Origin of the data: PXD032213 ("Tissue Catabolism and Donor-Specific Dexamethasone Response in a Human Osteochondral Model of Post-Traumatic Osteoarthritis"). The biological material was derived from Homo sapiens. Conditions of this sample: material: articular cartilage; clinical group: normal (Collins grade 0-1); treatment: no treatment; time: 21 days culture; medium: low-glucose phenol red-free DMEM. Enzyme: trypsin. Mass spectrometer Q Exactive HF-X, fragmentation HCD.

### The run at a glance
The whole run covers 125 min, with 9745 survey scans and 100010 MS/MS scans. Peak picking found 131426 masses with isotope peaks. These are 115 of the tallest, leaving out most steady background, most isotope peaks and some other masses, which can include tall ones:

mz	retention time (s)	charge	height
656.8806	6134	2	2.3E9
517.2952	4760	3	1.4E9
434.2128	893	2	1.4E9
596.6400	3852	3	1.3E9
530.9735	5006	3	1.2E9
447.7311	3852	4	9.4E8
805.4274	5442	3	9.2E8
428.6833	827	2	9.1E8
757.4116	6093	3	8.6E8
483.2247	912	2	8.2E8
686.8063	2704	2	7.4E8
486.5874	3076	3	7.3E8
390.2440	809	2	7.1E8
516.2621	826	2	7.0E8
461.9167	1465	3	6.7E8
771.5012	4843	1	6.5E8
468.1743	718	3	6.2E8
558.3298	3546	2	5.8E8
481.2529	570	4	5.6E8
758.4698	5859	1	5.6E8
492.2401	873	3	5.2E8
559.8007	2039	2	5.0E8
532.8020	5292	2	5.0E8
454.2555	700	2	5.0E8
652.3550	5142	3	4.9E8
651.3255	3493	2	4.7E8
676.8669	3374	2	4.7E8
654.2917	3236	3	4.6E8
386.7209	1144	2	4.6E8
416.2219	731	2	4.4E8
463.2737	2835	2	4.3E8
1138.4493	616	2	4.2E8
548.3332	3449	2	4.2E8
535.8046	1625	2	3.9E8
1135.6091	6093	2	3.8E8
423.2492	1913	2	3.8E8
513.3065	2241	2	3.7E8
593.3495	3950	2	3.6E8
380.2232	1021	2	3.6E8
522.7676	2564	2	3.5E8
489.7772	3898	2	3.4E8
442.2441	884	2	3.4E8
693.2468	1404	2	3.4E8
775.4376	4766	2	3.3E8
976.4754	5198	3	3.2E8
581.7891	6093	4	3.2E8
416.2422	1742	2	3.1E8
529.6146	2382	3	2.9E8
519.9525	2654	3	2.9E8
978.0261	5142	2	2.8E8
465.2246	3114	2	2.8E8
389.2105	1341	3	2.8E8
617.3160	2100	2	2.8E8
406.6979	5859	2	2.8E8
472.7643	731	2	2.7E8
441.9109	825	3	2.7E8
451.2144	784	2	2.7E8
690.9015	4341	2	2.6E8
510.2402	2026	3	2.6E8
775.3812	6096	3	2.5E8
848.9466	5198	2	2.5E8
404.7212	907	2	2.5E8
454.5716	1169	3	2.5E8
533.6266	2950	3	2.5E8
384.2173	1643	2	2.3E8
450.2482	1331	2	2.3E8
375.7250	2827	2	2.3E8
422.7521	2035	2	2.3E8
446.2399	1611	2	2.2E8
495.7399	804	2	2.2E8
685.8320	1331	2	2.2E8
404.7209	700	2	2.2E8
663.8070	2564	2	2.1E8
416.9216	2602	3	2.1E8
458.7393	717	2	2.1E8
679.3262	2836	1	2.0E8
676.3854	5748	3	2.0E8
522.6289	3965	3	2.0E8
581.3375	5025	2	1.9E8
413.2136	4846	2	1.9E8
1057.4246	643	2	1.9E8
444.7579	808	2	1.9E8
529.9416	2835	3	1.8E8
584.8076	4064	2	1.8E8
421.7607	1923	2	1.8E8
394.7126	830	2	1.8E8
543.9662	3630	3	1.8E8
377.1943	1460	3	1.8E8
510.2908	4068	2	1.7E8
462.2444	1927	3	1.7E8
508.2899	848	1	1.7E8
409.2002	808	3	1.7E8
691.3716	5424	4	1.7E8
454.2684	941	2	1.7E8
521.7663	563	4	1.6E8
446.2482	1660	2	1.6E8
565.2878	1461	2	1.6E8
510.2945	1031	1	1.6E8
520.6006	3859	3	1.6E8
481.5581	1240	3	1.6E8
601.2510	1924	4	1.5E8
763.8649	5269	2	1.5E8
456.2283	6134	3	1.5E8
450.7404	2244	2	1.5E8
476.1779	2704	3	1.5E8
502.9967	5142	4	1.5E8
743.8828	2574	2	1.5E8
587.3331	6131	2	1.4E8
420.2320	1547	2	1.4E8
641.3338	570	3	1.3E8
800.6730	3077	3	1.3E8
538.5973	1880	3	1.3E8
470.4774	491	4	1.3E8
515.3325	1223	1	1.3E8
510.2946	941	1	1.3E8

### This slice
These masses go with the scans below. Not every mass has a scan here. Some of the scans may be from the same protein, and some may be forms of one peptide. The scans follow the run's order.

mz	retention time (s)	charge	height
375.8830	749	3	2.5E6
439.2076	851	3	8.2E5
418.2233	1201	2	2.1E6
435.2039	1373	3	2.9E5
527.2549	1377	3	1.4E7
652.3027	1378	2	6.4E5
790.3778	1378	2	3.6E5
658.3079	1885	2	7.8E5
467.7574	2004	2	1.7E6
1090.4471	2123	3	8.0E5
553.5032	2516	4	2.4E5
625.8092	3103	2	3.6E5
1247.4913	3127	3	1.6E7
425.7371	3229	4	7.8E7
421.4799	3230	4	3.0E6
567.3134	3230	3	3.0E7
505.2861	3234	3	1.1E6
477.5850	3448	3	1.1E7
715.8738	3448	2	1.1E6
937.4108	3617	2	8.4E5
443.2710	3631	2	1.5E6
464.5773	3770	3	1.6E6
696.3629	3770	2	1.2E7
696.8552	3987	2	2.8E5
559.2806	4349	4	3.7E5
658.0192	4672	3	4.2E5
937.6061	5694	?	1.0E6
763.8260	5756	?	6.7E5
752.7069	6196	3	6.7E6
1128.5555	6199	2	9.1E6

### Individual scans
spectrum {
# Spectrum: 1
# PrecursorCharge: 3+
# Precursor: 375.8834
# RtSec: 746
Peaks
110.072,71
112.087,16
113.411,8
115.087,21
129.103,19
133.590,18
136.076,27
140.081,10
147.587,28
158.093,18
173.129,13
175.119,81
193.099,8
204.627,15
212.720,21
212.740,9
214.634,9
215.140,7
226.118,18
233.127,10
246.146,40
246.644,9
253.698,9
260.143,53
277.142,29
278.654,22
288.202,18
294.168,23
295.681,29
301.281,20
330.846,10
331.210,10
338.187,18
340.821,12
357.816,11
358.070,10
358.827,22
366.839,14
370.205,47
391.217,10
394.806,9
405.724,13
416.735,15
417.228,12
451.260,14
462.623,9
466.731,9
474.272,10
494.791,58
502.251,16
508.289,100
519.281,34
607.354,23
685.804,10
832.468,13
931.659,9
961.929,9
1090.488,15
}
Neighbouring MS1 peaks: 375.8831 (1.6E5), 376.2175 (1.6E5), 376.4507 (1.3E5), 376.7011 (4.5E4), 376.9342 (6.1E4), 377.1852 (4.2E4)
Identified fragments: y1 +R (175.119) | y2 +I (288.202) | y3 +Y (451.260) | y4 +G (508.289) | y5 +V (607.354) | y7 +PQ (832.468) | y7(2+) (416.735) | y8(2+) +R (494.791) | b2 +HR (294.168) | b2(2+) (147.587) | b3 +P (391.217) | b4 +Q (519.281) | b4(2+) (260.143) | b6(2+) +VG (338.187) | y1-NH3 (158.093) | b2-NH3 (277.142) | b4-NH3 (502.251) | precursor-NH3(3+) (370.205) | int PQ (226.118) | imm(H) (110.072) | imm(R-NH3) (112.087) | imm(Y) (136.076)
Proposed peptides:
1. HRPQVGYIR - very strong, 99%
Protein: Cartilage oligomeric matrix protein (COMP, P49747) (or a close relative)

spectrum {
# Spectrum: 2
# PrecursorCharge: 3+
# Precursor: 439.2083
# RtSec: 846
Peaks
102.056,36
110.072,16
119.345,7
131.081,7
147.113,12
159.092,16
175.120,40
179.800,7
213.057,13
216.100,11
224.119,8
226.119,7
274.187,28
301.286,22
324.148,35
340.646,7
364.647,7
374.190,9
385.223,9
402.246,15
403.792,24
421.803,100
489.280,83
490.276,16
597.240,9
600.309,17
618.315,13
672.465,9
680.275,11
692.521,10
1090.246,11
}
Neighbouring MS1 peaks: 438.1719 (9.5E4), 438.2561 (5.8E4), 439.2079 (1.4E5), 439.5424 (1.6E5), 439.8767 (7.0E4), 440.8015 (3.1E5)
Identified fragments: y1 +R (175.120) | y2 +V (274.187) | y3 +Q (402.246) | y4 +S (489.280) | y5 +E (618.315) | b2 +WH (324.148) | b5 +TGD (597.240) | y3-NH3 (385.223) | y5-H2O (600.309) | b6-H2O (680.275) | b6-H2O(2+) (340.646) | int SQ (216.100) | imm(E) (102.056) | imm(H) (110.072) | imm(W) (159.092)
Proposed peptides:
1. WHTGDTESQVR - very strong, 99%
Protein: Cartilage oligomeric matrix protein (COMP, P49747)

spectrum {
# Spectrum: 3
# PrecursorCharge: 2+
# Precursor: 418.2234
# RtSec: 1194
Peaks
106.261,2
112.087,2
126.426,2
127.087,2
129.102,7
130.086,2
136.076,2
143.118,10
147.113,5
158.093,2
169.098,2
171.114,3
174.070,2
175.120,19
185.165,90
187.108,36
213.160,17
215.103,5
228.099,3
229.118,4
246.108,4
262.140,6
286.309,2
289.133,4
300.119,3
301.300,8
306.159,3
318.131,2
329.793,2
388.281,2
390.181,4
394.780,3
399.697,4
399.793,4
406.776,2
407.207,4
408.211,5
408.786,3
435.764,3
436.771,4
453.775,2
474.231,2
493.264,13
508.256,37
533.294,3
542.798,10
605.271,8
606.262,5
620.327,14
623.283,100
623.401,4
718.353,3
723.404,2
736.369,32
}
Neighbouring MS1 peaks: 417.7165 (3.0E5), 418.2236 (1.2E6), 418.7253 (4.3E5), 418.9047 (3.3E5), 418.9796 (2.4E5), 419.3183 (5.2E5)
Identified fragments: y1 +R (175.120) | y2 +M (306.159) | y3 +T (407.207) | y4 +T (508.256) | y5 +D (623.283) | y6 +L (736.369) | b2 +VL (213.160) | y1-NH3 (158.093) | y2-NH3 (289.133) | y3-NH3 (390.181) | y5-H2O (605.271) | y5-NH3 (606.262) | y6-H2O (718.353) | a2 (185.165) | int LD (229.118) | int DTT-H2O (300.119) | int DTT (318.131) | imm(R-NH3) (112.087)
Proposed peptides:
1. VLDTTMR - very strong, 99%
Protein: Cartilage oligomeric matrix protein (COMP, P49747)

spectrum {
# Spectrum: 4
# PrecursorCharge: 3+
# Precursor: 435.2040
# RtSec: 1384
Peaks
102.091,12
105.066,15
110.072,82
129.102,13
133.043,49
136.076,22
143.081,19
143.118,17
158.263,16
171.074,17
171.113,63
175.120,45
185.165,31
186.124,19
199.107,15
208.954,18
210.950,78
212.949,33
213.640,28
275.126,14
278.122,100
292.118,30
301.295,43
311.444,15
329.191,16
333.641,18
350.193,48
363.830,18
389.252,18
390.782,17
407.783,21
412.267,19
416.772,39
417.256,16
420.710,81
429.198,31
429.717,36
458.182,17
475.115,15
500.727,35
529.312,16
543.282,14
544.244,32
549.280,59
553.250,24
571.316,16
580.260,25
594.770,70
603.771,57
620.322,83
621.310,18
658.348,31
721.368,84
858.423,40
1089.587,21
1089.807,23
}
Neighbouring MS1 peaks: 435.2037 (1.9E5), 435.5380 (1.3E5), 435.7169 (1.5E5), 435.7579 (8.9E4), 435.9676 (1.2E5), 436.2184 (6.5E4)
Identified fragments: y1 +R (175.120) | y3 +TL (389.252) | y4 +C(+57.02) (549.280) | y5 +A (620.322) | y6 +T (721.368) | y7 +H (858.423) | y7(2+) (429.717) | y9(2+) +SC(+57.02) (553.250) | y10(2+) +T (603.771) | b2 +PT (199.107) | b5(2+) +SC(+57.02)H (292.118) | b8(2+) +TAC(+57.02) (458.182) | y3-H2O(2+) (186.124) | y7-H2O(2+) (420.710) | y8-H2O(2+) (500.727) | y9-H2O(2+) (544.244) | y10-H2O(2+) (594.770) | b6-H2O(2+) (333.641) | a2 (171.113) | precursor-H2O(3+) (429.198) | imm(H) (110.072) | imm(C(cam)) (133.043)
Proposed peptides:
1. PTSC(+57.02)HTAC(+57.02)TLR - very strong, 99%
Protein: Lactadherin (MFGE8, Q08431)

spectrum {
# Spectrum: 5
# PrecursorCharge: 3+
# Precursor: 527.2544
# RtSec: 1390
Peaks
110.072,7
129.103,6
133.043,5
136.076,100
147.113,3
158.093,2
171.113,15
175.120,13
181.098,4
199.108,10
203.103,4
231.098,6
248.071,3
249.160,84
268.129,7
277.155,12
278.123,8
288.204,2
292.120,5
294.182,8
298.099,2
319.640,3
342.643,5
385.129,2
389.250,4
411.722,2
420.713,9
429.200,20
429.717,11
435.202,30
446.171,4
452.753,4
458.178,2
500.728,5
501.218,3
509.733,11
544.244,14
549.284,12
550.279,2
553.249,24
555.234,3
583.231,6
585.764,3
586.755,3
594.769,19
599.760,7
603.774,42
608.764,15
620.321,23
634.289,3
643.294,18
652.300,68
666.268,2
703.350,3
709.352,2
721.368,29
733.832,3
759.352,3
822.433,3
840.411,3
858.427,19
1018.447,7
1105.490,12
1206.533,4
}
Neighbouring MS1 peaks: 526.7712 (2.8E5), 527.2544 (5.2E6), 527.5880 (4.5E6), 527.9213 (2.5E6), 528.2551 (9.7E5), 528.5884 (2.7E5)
Against scan 4, this peptide measures about 276.15 Da heavier. Shared peaks include that scan's y3, y4, y5, y6, y7, y7(2+), y9(2+) and y10(2+).
Identified fragments: y1 +R (175.120) | y2 +L (288.204) | y3 +T (389.250) | y4 +C(+57.02) (549.284) | y5 +A (620.321) | y6 +T (721.368) | y7 +H (858.427) | y7(2+) (429.717) | y8(2+) +C(+57.02) (509.733) | y9 +S (1105.490) | y9(2+) (553.249) | y10 +T (1206.533) | y10(2+) (603.774) | y11(2+) +P (652.300) | y11(3+) (435.202) | y12(2+) +Y (733.832) | b2 +LY (277.155) | y1-NH3 (158.093) | y6-H2O (703.350) | y7-H2O (840.411) | y7-H2O(2+) (420.713) | y8-H2O(2+) (500.728) | y8-NH3(2+) (501.218) | y9-H2O(2+) (544.244) | y10-H2O(2+) (594.769) | y11-H2O(2+) (643.294) | a2 (249.160) | int PT-CO (171.113) | int PT-H2O (181.098) | int PT (199.108) | int SC(+57.02) (248.071) | int C(+57.02)H (298.099) | int SC(+57.02)H (385.129) | int PTSC(+57.02) (446.171) | int PTSC(+57.02)H (583.231) | imm(H) (110.072) | imm(C(cam)) (133.043) | imm(Y) (136.076)
Proposed peptides:
1. LYPTSC(+57.02)HTAC(+57.02)TLR - very strong, 99%
Protein: Lactadherin (MFGE8, Q08431)

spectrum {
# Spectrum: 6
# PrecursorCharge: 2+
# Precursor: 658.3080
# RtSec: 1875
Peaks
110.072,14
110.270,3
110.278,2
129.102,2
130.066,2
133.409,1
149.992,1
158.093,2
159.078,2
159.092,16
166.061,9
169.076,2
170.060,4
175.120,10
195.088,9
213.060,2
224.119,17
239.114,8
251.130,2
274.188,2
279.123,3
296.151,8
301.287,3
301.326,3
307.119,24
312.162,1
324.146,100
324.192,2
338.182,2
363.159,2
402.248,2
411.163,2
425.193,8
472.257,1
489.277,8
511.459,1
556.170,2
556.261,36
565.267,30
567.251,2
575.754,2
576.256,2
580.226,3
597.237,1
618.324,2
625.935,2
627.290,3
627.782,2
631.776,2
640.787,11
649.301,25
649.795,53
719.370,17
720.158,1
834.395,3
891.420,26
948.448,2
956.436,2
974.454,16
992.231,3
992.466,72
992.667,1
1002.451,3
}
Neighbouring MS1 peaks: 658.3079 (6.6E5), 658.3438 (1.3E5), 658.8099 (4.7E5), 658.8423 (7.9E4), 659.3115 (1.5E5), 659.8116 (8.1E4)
Same neutral mass as scan 2, at another charge, but 17 min later. The peaks in common include that scan's b2, b5, y1, y2, y3, y4 and y5.
Identified fragments: y1 +R (175.120) | y2 +V (274.188) | y3 +Q (402.248) | y4 +S (489.277) | y5 +E (618.324) | y6 +T (719.370) | y7 +D (834.395) | y8 +G (891.420) | y9 +T (992.466) | y10(2+) +H (565.267) | b2 +WH (324.146) | b3 +T (425.193) | b5 +GD (597.237) | y1-NH3 (158.093) | y4-NH3 (472.257) | y9-H2O (974.454) | y10-H2O(2+) (556.261) | a2 (296.151) | precursor-H2O(2+) (649.301) | precursor-NH3(2+) (649.795) | int TG (159.078) | int HT (239.114) | int HTGD (411.163) | imm(H) (110.072) | imm(W) (159.092)
Proposed peptides:
1. WHTGDTESQVR - very strong, 99%
Protein: Cartilage oligomeric matrix protein (COMP, P49747)

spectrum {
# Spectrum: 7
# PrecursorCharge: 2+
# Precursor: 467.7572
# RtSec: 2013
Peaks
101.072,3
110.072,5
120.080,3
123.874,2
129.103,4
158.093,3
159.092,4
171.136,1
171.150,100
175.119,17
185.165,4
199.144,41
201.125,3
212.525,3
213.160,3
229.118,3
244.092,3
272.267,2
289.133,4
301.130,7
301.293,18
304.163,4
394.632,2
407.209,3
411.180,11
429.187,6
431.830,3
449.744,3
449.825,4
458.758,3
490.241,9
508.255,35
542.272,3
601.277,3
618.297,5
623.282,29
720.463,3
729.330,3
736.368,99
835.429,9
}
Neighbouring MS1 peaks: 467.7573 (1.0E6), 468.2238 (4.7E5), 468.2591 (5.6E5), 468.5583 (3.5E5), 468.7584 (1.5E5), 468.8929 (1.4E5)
Compared with scan 3, the neutral mass is about 99.07 Da heavier. The peaks in common include that scan's y1, y3, y4, y5 and y6.
Identified fragments: y1 +R (175.119) | y3 +TM (407.209) | y4 +T (508.255) | y5 +D (623.282) | y6 +L (736.368) | y7 +V (835.429) | b2 +VV (199.144) | y1-NH3 (158.093) | y2-NH3 (289.133) | y4-H2O (490.241) | a2 (171.150) | int VL-CO (185.165) | int LD-CO (201.125) | int VL (213.160) | int LD (229.118)
Proposed peptides:
1. VVLDTTMR - very strong, 99%
Protein: Cartilage oligomeric matrix protein (COMP, P49747)

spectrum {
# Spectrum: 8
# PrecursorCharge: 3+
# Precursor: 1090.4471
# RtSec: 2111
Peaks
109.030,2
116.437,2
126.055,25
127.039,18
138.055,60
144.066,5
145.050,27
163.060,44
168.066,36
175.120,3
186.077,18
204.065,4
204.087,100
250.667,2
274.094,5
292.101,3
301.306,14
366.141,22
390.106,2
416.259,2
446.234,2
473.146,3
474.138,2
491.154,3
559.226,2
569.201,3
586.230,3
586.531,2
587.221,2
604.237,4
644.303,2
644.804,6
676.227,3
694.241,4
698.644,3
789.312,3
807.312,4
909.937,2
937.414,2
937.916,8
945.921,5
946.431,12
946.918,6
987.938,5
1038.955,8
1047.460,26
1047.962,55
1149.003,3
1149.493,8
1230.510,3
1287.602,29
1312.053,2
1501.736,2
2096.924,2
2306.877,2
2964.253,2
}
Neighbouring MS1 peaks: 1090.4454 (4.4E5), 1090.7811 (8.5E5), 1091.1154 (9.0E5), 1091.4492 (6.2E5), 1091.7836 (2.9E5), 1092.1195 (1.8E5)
Identified fragments: y1 +R (175.120) | y3 +QL (416.259) | y10 (1287.602) | y10(2+) (644.303) | y12 +TI (1501.736) | b3 +C(+57.02)ND (390.106) | b4 +T (491.154) | b5 +I (604.237) | b4-H2O (473.146) | b4-NH3 (474.138) | b5-H2O (586.230) | b5-NH3 (587.221) | HexNAc fragment oxonium (138.055) | HexNAc fragment oxonium (144.066) | HexNAc-2H2O oxonium (168.066) | HexNAc-H2O oxonium (186.077) | HexNAc oxonium (204.087) | HexHexNAc oxonium (366.141) | Y1(3+) (698.644) | Y0(2+) (945.921) | Y1(2+) (1047.460) | Y2(2+) (1149.003) | Y1(2+) iso1 (1047.962)
Proposed peptides:
1. C(+57.02)NDTIPEDYETHQLR carrying about 1378 Da of N-glycan of unsettled composition - strong, 90%
Protein: Cartilage oligomeric matrix protein (COMP, P49747)

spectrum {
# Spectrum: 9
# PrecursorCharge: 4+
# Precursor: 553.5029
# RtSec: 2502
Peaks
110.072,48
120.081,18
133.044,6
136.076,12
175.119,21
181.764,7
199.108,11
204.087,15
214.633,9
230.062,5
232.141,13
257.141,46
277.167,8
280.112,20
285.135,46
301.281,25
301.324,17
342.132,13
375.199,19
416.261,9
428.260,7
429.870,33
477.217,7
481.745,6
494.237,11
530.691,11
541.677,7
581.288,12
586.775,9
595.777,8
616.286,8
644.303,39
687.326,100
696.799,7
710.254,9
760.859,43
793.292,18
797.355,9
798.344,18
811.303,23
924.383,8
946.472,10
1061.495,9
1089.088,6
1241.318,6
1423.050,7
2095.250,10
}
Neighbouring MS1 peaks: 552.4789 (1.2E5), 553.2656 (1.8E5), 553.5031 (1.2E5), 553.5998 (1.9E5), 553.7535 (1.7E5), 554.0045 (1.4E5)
Identified fragments: y1 +R (175.119) | y3 +QL (416.261) | y4(2+) +H (277.167) | y7 +YET (946.472) | y8 +D (1061.495) | y9(2+) +E (595.777) | y10(2+) +P (644.303) | y10(3+) (429.870) | b5 (710.254) | b6 +T (811.303) | b7 +I (924.383) | y9-H2O(2+) (586.775) | b6-H2O (793.292) | int PED (342.132) | imm(H) (110.072) | imm(C(cam)) (133.044) | imm(Y) (136.076)
Proposed peptides:
1. YRC(+57.02)N(+0.98)DTIPEDYETHQLR - strong, 95%
Protein: Cartilage oligomeric matrix protein (COMP, P49747)

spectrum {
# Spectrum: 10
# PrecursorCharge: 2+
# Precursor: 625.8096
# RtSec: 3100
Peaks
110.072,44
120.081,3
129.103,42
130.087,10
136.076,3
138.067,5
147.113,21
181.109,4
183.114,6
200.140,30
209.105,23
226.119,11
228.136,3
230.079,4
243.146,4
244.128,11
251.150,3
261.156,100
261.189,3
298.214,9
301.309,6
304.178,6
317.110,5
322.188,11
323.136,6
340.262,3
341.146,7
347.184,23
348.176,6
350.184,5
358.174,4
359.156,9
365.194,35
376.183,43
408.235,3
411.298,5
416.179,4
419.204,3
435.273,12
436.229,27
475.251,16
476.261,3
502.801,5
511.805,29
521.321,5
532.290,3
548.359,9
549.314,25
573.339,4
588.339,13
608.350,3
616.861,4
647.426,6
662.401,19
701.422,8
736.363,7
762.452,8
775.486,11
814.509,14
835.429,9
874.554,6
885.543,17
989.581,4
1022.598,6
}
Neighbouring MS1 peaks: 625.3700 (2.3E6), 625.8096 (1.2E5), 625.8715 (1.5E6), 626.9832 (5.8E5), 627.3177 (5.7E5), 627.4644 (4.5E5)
Identified fragments: nothing assigned
Proposed peptides: no confident match

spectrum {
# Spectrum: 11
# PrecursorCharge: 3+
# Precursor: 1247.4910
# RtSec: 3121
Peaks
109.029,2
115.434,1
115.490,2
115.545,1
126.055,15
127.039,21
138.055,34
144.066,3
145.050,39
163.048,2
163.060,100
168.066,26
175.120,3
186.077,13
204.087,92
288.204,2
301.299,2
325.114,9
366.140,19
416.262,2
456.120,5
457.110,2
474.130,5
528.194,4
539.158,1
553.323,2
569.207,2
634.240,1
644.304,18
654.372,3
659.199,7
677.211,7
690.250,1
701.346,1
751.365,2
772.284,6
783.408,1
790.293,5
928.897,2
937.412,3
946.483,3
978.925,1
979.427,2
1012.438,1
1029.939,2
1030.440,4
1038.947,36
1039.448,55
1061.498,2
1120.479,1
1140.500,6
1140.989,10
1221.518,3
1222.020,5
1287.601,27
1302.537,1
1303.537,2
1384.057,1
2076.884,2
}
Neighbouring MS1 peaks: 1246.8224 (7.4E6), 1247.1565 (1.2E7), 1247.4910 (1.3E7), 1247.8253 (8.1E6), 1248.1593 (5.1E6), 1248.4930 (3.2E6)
Identified fragments: y1 +R (175.120) | y2 +L (288.204) | y3 +Q (416.262) | y4 +H (553.323) | y5 +T (654.372) | y6 +E (783.408) | y7 +Y (946.483) | y8 +D (1061.498) | y10 +PE (1287.601) | y10(2+) (644.304) | y12(2+) +TI (751.365) | b4-NH3 (474.130) | HexNAc fragment oxonium (138.055) | HexNAc fragment oxonium (144.066) | HexNAc-2H2O oxonium (168.066) | HexNAc-H2O oxonium (186.077) | HexNAc oxonium (204.087) | HexHexNAc oxonium (366.140) | Hex2HexNAc oxonium (528.194) | Y1+Fuc(2+) (1120.479) | Y2+Fuc(2+) (1222.020) | int PEDYE (634.240)
Proposed peptides:
1. C(+57.02)N(+1848.64)DTIPEDYETHQLR via the M+1 peak - strong, 90%
Protein: Cartilage oligomeric matrix protein (COMP, P49747)

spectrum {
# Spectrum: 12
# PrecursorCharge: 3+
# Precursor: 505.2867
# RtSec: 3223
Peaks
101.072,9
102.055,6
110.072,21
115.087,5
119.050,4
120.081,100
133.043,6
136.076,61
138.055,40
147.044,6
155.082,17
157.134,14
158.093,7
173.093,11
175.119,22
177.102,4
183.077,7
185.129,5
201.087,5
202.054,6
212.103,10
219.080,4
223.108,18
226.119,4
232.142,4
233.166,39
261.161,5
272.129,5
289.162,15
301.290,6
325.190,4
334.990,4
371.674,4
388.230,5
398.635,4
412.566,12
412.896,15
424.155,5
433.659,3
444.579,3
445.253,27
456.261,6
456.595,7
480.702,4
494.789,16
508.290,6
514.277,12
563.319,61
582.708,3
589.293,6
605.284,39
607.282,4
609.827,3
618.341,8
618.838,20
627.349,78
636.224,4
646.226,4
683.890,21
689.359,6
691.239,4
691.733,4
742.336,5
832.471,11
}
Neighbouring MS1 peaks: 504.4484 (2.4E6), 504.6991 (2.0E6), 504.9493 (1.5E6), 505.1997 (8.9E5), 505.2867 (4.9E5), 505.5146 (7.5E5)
Relative to scan 1, the neutral mass is about 388.21 Da heavier. The peaks in common include scan 1's y1, y4, y7 and y8(2+).
Identified fragments: y1 +R (175.119) | y4 +GYI (508.290) | y7 +PQV (832.471) | y8(2+) +R (494.789) | y9(2+) +H (563.319) | y10(2+) +Q (627.349) | y11(2+) +L (683.890) | y11(3+) (456.261) | b2 +FL (261.161) | y1-NH3 (158.093) | y10-NH3(2+) (618.838) | a2 (233.166) | int PQ (226.119) | int PQV (325.190) | imm(Q) (101.072) | imm(H) (110.072) | imm(F) (120.081) | imm(Y) (136.076) | y11(3+) iso1 (456.595)
Proposed peptides:
1. FLQHRPQVGYIR - very strong, 99%
Protein: Cartilage oligomeric matrix protein (COMP, P49747) (or a close relative)

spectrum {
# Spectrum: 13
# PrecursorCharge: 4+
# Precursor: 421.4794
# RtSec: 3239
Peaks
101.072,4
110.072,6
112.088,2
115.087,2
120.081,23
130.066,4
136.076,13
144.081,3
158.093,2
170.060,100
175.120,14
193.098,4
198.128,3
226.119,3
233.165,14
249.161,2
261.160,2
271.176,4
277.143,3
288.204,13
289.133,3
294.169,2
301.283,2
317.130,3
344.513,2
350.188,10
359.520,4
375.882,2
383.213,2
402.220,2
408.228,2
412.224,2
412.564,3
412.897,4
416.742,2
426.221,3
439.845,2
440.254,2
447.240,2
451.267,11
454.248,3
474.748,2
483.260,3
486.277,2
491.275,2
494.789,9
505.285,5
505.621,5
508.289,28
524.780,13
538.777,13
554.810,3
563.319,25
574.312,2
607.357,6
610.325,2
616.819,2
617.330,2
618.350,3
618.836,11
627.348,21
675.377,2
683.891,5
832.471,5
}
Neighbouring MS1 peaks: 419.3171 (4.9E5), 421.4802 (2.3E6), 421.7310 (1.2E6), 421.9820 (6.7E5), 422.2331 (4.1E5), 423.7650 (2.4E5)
Identified fragments: nothing assigned
Proposed peptides: no confident match

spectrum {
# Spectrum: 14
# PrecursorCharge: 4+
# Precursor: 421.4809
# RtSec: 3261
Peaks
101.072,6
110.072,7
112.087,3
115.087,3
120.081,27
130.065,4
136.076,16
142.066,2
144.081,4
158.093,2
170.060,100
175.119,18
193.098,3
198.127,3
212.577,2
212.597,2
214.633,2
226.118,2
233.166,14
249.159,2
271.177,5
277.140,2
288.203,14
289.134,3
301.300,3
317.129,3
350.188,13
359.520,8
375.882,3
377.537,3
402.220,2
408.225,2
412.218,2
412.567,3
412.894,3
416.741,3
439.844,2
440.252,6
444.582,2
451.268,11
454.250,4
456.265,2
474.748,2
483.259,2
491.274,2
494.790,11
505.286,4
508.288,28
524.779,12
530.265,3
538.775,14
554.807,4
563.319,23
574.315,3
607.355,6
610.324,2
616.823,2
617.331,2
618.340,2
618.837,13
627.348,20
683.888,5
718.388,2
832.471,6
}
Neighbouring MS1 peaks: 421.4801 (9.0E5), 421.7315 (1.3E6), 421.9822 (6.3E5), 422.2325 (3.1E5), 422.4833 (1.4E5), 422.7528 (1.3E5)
Identified fragments: nothing assigned
Proposed peptides: no reliable match

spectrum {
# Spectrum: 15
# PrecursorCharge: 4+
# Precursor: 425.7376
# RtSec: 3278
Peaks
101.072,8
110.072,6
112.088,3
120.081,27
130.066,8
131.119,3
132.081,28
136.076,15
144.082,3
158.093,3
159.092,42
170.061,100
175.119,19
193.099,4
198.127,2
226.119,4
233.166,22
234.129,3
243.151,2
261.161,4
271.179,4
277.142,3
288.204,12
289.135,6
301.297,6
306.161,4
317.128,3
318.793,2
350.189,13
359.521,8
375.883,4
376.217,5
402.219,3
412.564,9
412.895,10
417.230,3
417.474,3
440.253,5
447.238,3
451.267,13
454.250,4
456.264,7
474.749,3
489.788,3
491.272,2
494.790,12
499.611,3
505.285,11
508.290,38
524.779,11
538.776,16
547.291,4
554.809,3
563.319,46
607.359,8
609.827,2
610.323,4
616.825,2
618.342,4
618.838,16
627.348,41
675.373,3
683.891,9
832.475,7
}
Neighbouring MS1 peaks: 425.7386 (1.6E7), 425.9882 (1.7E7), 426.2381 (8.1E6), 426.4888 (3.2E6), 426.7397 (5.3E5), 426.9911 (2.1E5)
Against scan 12, this peptide measures about 186.08 Da heavier. Recurring here: scan 12's y1, y4, y7, y8(2+), y9(2+), y10(2+), y11(2+) and y11(3+). Moved by the same mass: that scan's b2 to 447.238 (b3 here).
Identified fragments: y1 +R (175.119) | y2 +I (288.204) | y3 +Y (451.267) | y4 +G (508.290) | y5 +V (607.359) | y7 +PQ (832.475) | y8(2+) +R (494.790) | y9(2+) +H (563.319) | y9(3+) (375.883) | y10(2+) +Q (627.348) | y11(2+) +L (683.891) | y11(3+) (456.264) | y12(3+) +F (505.285) | b3 +WFL (447.238) | b8(2+) (547.291) | b10(3+) +VG (417.230) | y1-NH3 (158.093) | y2-NH3 (271.179) | y9-NH3(2+) (554.809) | y10-NH3(2+) (618.838) | y11-NH3(2+) (675.373) | b7-NH3(2+) (474.749) | b8-NH3(2+) (538.776) | b10-NH3(2+) (616.825) | a2 (306.161) | int PQ (226.119) | int FL-CO (233.166) | int FL (261.161) | imm(Q) (101.072) | imm(H) (110.072) | imm(R-NH3) (112.088) | imm(F) (120.081) | imm(Y) (136.076) | imm(W) (159.092) | y9(3+) iso1 (376.217)
Proposed peptides:
1. WFLQHRPQVGYIR - very strong, 99%
Protein: Cartilage oligomeric matrix protein (COMP, P49747) (or a close relative)

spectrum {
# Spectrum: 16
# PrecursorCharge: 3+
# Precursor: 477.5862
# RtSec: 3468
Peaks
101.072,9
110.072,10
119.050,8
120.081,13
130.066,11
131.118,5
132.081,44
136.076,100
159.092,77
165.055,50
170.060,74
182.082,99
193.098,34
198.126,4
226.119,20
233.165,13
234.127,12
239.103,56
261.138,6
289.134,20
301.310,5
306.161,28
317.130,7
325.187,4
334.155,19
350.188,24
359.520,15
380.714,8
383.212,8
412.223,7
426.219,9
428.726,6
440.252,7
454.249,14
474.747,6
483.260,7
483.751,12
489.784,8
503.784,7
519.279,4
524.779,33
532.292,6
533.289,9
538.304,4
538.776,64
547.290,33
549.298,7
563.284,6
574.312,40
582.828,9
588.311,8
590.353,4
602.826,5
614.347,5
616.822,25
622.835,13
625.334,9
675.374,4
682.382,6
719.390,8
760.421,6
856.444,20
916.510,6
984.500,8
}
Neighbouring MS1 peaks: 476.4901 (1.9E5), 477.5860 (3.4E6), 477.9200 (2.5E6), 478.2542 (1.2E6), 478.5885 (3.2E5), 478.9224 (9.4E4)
Against scan 15, the neutral mass is about 269.18 Da lighter. Shared peaks include scan 15's b8(2+). Moved by the same mass, divided by the ion's charge: that scan's y3 to 182.082 (y1 here), y4 to 239.103 (y2 here), y7 to 563.284 (y5 here), y9(2+) to 428.726 (y7(2+) here), y11(2+) to 549.298 (y9(2+) here).
Identified fragments: y1 +Y (182.082) | y2 +G (239.103) | y5 +PQV (563.284) | y6 +R (719.390) | y7 +H (856.444) | y7(2+) (428.726) | y8 +Q (984.500) | y9(2+) +L (549.298) | y10(2+) +F (622.835) | b2 +WF (334.155) | b7(2+) (483.260) | b8(2+) +Q (547.290) | b10(2+) +VG (625.334) | b6-NH3(2+) (426.219) | b7-NH3(2+) (474.747) | b8-NH3(2+) (538.776) | b9-NH3(2+) (588.311) | b10-NH3(2+) (616.822) | a2 (306.161) | int PQ-CO (198.126) | int PQ (226.119) | int PQV (325.187) | int QHRP (519.279) | imm(Q) (101.072) | imm(H) (110.072) | imm(F) (120.081) | imm(Y) (136.076) | imm(W) (159.092)
Proposed peptides:
1. WFLQHRPQVGY - very strong, 99%
Protein: Cartilage oligomeric matrix protein (COMP, P49747) (or a close relative)

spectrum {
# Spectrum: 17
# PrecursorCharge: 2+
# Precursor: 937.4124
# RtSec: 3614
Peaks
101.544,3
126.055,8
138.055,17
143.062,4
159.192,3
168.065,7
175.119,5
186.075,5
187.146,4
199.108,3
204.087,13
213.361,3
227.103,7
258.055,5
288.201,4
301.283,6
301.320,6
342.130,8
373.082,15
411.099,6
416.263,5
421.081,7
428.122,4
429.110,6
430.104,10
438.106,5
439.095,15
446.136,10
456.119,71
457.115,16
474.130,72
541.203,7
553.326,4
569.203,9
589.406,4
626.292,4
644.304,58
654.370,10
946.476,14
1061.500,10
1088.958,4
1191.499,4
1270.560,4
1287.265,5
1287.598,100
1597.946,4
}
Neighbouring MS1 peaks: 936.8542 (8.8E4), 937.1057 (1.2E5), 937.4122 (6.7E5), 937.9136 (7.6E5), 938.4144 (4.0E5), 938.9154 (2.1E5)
Compared with scan 9, the neutral mass is about 337.17 Da lighter. Recurring here: scan 9's y1, y3, y7, y8 and y10(2+). Shifted by that mass: scan 9's b5 to 373.082 (b3 here), b6 to 474.130 (b4 here).
Identified fragments: y1 +R (175.119) | y2 +L (288.201) | y3 +Q (416.263) | y4 +H (553.326) | y5 +T (654.370) | y7 +YE (946.476) | y8 +D (1061.500) | y10 +PE (1287.598) | y10(2+) (644.304) | b2 +C(+57.02)N(-17.03) (258.055) | b3 +D (373.082) | b4 +T (474.130) | y10-NH3 (1270.560) | b4-H2O (456.119) | b5-H2O (569.203) | a4 (446.136) | int PE-CO (199.108) | int PE (227.103) | int PED (342.130)
Proposed peptides:
1. C(+57.02)N(-17.03)DTIPEDYETHQLR - moderate, 75%
Protein: Cartilage oligomeric matrix protein (COMP, P49747), if the peptide is right

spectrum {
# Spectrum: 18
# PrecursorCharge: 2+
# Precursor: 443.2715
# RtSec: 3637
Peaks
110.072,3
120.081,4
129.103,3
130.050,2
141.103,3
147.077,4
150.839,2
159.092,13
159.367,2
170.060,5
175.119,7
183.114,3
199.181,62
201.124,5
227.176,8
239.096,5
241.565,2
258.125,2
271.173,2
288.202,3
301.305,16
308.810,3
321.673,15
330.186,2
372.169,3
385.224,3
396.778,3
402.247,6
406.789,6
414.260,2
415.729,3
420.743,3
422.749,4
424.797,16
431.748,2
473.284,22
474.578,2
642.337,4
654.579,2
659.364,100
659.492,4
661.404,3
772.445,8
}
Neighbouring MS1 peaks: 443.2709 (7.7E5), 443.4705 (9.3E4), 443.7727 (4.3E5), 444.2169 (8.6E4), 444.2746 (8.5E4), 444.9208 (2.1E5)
Identified fragments: y1 +R (175.119) | y2 +L (288.202) | y3 +N (402.247) | y4 +A (473.284) | y5 +W (659.364) | y5(2+) (330.186) | y6 +I (772.445) | b2 +II (227.176) | y2-NH3 (271.173) | y3-NH3 (385.224) | y5-NH3 (642.337) | y5-NH3(2+) (321.673) | a2 (199.181) | int WA (258.125) | int WAN (372.169) | imm(W) (159.092)
Proposed peptides:
1. IIWANLR - very strong, 99%
Protein: Cartilage oligomeric matrix protein (COMP, P49747)

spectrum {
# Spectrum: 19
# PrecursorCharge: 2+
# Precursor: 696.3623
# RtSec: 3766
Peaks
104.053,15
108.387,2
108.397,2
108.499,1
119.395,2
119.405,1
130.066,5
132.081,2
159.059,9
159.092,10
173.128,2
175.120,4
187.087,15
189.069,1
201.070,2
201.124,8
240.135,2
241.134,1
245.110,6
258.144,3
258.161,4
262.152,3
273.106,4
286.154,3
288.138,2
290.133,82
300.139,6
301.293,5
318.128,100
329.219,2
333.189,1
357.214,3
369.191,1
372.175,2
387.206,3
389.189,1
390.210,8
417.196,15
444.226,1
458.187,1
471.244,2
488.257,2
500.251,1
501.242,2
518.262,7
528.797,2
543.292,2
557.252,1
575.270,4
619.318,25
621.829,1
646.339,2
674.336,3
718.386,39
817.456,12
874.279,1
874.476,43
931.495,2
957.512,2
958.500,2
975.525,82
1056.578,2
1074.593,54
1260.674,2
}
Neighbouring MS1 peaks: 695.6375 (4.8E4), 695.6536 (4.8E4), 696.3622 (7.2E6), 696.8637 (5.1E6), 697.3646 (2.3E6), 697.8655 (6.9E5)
Identified fragments: y1 +R (175.120) | y2 +S (262.152) | y3 +A (333.189) | y4 +G (390.210) | y6 +TQ (619.318) | y7 +V (718.386) | y8 +V (817.456) | y9 +G (874.476) | y10 +T (975.525) | y11 +V (1074.593) | y12 +W (1260.674) | b2 +MW (318.128) | b3 +V (417.196) | b5 +TG (575.270) | b6 +V (674.336) | y5-NH3 (501.242) | y10-H2O (957.512) | y10-NH3 (958.500) | y11-H2O (1056.578) | y11-H2O(2+) (528.797) | y12-H2O(2+) (621.829) | b5-H2O (557.252) | a2 (290.133) | a6 (646.339) | int VT-CO (173.128) | int VT (201.124) | int VTG-H2O (240.135) | int VTG (258.144) | int WV-CO (258.161) | int WV (286.154) | int VTGV (357.214) | int WVT-H2O (369.191) | int WVT (387.206) | int WVTG (444.226) | imm(M) (104.053) | imm(W) (159.092)
Proposed peptides:
1. MWVTGVVTQGASR - very strong, 99%
Protein: Lactadherin (MFGE8, Q08431)

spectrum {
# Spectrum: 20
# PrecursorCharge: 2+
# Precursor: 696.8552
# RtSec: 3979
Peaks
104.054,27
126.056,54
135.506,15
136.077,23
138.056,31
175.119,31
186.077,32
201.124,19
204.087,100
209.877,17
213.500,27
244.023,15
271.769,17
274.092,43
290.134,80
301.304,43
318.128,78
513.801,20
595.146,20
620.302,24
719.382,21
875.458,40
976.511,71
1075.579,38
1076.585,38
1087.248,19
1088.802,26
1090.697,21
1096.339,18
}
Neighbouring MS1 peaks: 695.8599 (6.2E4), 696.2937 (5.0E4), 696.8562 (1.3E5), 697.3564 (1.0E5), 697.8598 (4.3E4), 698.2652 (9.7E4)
Compared with scan 19, this peptide measures about 0.99 Da heavier. The peaks in common include that scan's b2 and y1. Shifted by that mass: scan 19's y6 to 620.302, y9 to 875.458, y10 to 976.511, y11 to 1075.579.
Identified fragments: y1 +R (175.119) | y6 (620.302) | y9 +GVV (875.458) | y10 +T (976.511) | y11 +V (1075.579) | b2 +MW (318.128) | a2 (290.134) | int VT (201.124) | imm(M) (104.054) | y11 iso1 (1076.585)
Proposed peptides:
1. MWVTGVVTQ(+0.98)GASR - strong, 90%
Protein: Lactadherin (MFGE8, Q08431)

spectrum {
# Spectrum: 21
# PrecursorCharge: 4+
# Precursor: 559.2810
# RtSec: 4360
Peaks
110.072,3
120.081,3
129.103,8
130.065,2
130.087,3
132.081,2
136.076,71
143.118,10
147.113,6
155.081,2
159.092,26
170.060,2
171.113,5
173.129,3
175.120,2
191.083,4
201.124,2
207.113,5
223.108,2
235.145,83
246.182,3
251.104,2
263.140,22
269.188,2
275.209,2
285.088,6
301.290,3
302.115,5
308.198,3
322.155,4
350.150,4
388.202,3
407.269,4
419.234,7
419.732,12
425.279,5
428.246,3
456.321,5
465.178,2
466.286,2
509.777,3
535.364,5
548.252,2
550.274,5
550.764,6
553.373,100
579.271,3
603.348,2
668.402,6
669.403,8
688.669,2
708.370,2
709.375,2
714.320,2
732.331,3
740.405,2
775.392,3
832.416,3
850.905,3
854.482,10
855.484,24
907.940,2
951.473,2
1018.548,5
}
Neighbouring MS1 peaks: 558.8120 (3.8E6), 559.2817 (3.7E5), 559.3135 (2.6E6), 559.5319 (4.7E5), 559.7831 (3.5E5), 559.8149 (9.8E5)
Identified fragments: y1 +K (147.113) | y2 +K (275.209) | y5 +DVN (603.348) | y6 +H (740.405) | y14(2+) (850.905) | y17(3+) +YSL (688.669) | b2 +VA (171.113) | y1-H2O (129.103) | y1-NH3 (130.087) | a2 (143.118) | imm(H) (110.072) | imm(F) (120.081) | imm(Y) (136.076)
Proposed peptides:
1. VAYSLN(+0.98)GHEFDFIHDVNKK - weak, 40%
Protein: Lactadherin (MFGE8, Q08431), if the peptide is right

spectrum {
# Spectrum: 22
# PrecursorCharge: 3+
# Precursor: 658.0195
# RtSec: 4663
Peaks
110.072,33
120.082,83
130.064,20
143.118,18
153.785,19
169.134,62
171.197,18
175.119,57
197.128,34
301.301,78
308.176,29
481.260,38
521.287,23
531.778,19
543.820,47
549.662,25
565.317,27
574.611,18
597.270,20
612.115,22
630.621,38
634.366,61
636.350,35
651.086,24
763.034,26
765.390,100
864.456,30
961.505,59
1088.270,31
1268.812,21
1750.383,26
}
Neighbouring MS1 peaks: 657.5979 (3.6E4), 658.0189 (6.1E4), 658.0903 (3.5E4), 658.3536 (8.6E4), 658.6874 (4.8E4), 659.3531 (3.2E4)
Identified fragments: y1 +R (175.119) | y4 +QYV (565.317) | y5 +A (636.350) | y6 +E (765.390) | y7 +V (864.456) | y8 +P (961.505) | y8(2+) (481.260) | y9(2+) +T (531.778) | b3 +AVH (308.176) | b5 +VN (521.287) | b6 +L (634.366) | a2 (143.118) | int PV-CO (169.134) | int PV (197.128) | imm(H) (110.072) | imm(F) (120.082)
Proposed peptides:
1. AVHVNLFETPVEAQYVR - very strong, 99%
Protein: Lactadherin (MFGE8, Q08431)

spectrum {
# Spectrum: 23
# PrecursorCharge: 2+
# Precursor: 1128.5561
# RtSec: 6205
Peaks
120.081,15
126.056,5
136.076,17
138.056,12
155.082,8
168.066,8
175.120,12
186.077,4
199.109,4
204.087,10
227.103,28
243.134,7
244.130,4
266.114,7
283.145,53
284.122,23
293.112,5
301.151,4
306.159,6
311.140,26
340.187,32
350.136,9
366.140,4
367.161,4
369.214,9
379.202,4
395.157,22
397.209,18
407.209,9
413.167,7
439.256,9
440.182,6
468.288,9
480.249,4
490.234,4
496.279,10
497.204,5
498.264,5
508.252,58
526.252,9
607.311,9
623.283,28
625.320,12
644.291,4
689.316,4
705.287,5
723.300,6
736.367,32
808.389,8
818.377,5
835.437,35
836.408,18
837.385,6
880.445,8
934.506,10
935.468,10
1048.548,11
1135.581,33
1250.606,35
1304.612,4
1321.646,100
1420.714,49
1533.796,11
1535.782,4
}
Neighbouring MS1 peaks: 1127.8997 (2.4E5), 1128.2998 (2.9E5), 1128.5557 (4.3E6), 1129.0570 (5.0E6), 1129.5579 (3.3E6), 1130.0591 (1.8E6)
Relative to scan 7, this peptide measures about 1321.60 Da heavier. Recurring here: that scan's y1, y3, y4, y5, y6 and y7.
Identified fragments: y1 +R (175.120) | y2 +M (306.159) | y3 +T (407.209) | y4 +T (508.252) | y5 +D (623.283) | y6 +L (736.367) | y7 +V (835.437) | y8 +V (934.506) | y9 +N (1048.548) | y10 +S (1135.581) | y11 +D (1250.606) | y12 +A (1321.646) | y13 +V (1420.714) | y14 +L (1533.796) | y16(2+) +PE (880.445) | b2 +FY (311.140) | b3 +E (440.182) | b4 +G (497.204) | b6 +PE (723.300) | y12-NH3 (1304.612) | b6-H2O (705.287) | b7-H2O (818.377) | a2 (283.145) | int GP (155.082) | int PE-CO (199.109) | int PE (227.103) | int EL (243.134) | int EGP-H2O (266.114) | int EGP (284.122) | int YE (293.112) | int SNV (301.151) | int PEL (340.187) | int YEG (350.136) | int GPEL (397.209) | int EGPE (413.167) | int PELV (439.256) | int PELVAD (625.320) | imm(F) (120.081) | imm(Y) (136.076)
Proposed peptides:
1. FYEGPELVADSNVVLDTTMR - very strong, 99%
Protein: Cartilage oligomeric matrix protein (COMP, P49747)

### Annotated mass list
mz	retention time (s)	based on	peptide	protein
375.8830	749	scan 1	HRPQVGYIR	COMP (or a close relative)
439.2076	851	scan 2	WHTGDTESQVR	COMP
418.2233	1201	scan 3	VLDTTMR	COMP
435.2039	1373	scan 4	PTSC(+57.02)HTAC(+57.02)TLR	MFGE8
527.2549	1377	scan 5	LYPTSC(+57.02)HTAC(+57.02)TLR	MFGE8
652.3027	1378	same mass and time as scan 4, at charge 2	PTSC(+57.02)HTAC(+57.02)TLR	MFGE8
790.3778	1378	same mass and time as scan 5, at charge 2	LYPTSC(+57.02)HTAC(+57.02)TLR	MFGE8
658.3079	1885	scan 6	WHTGDTESQVR	COMP
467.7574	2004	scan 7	VVLDTTMR	COMP
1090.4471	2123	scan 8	C(+57.02)NDTIPEDYETHQLR plus an N-glycan near 1378 Da; its composition is open	COMP
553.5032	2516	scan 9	YRC(+57.02)N(+0.98)DTIPEDYETHQLR	COMP
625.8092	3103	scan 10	unlabelled	-
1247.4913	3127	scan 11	C(+57.02)N(+1848.64)DTIPEDYETHQLR via the M+1 peak	COMP
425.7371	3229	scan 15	WFLQHRPQVGYIR	COMP (or a close relative)
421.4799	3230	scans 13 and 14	unlabelled	-
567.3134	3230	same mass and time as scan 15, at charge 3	WFLQHRPQVGYIR	COMP (or a close relative)
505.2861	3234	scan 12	FLQHRPQVGYIR	COMP (or a close relative)
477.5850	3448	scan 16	WFLQHRPQVGY	COMP (or a close relative)
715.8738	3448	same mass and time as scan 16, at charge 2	WFLQHRPQVGY	COMP (or a close relative)
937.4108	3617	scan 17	C(+57.02)N(-17.03)DTIPEDYETHQLR (uncertain)	COMP, if the peptide is right
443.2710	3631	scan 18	IIWANLR	COMP
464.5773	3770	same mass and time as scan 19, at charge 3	MWVTGVVTQGASR	MFGE8
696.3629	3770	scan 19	MWVTGVVTQGASR	MFGE8
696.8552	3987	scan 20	MWVTGVVTQ(+0.98)GASR	MFGE8
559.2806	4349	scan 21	VAYSLN(+0.98)GHEFDFIHDVNKK (only a guess)	MFGE8, if the peptide is right
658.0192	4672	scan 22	AVHVNLFETPVEAQYVR	MFGE8
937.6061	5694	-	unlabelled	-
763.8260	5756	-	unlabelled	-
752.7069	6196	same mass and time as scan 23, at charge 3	FYEGPELVADSNVVLDTTMR	COMP
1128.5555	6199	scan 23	FYEGPELVADSNVVLDTTMR	COMP

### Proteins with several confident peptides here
- Scans 1, 2, 3, 6, 7, 8, 9, 11, 12, 15, 16, 18 and 23: 11 peptides of Cartilage oligomeric matrix protein (COMP, P49747). These scans cover residues 655-665, 684-696, 699-718 and 732-755 of its 757 residues. 4 of the peptides could also come from a close relative. Scan 17 may belong here too.
- Scans 4, 5, 19, 20 and 22: 4 peptides of Lactadherin (MFGE8, Q08431). These scans cover residues 136-148 and 190-219 of its 387 residues. Scan 21 may belong here too.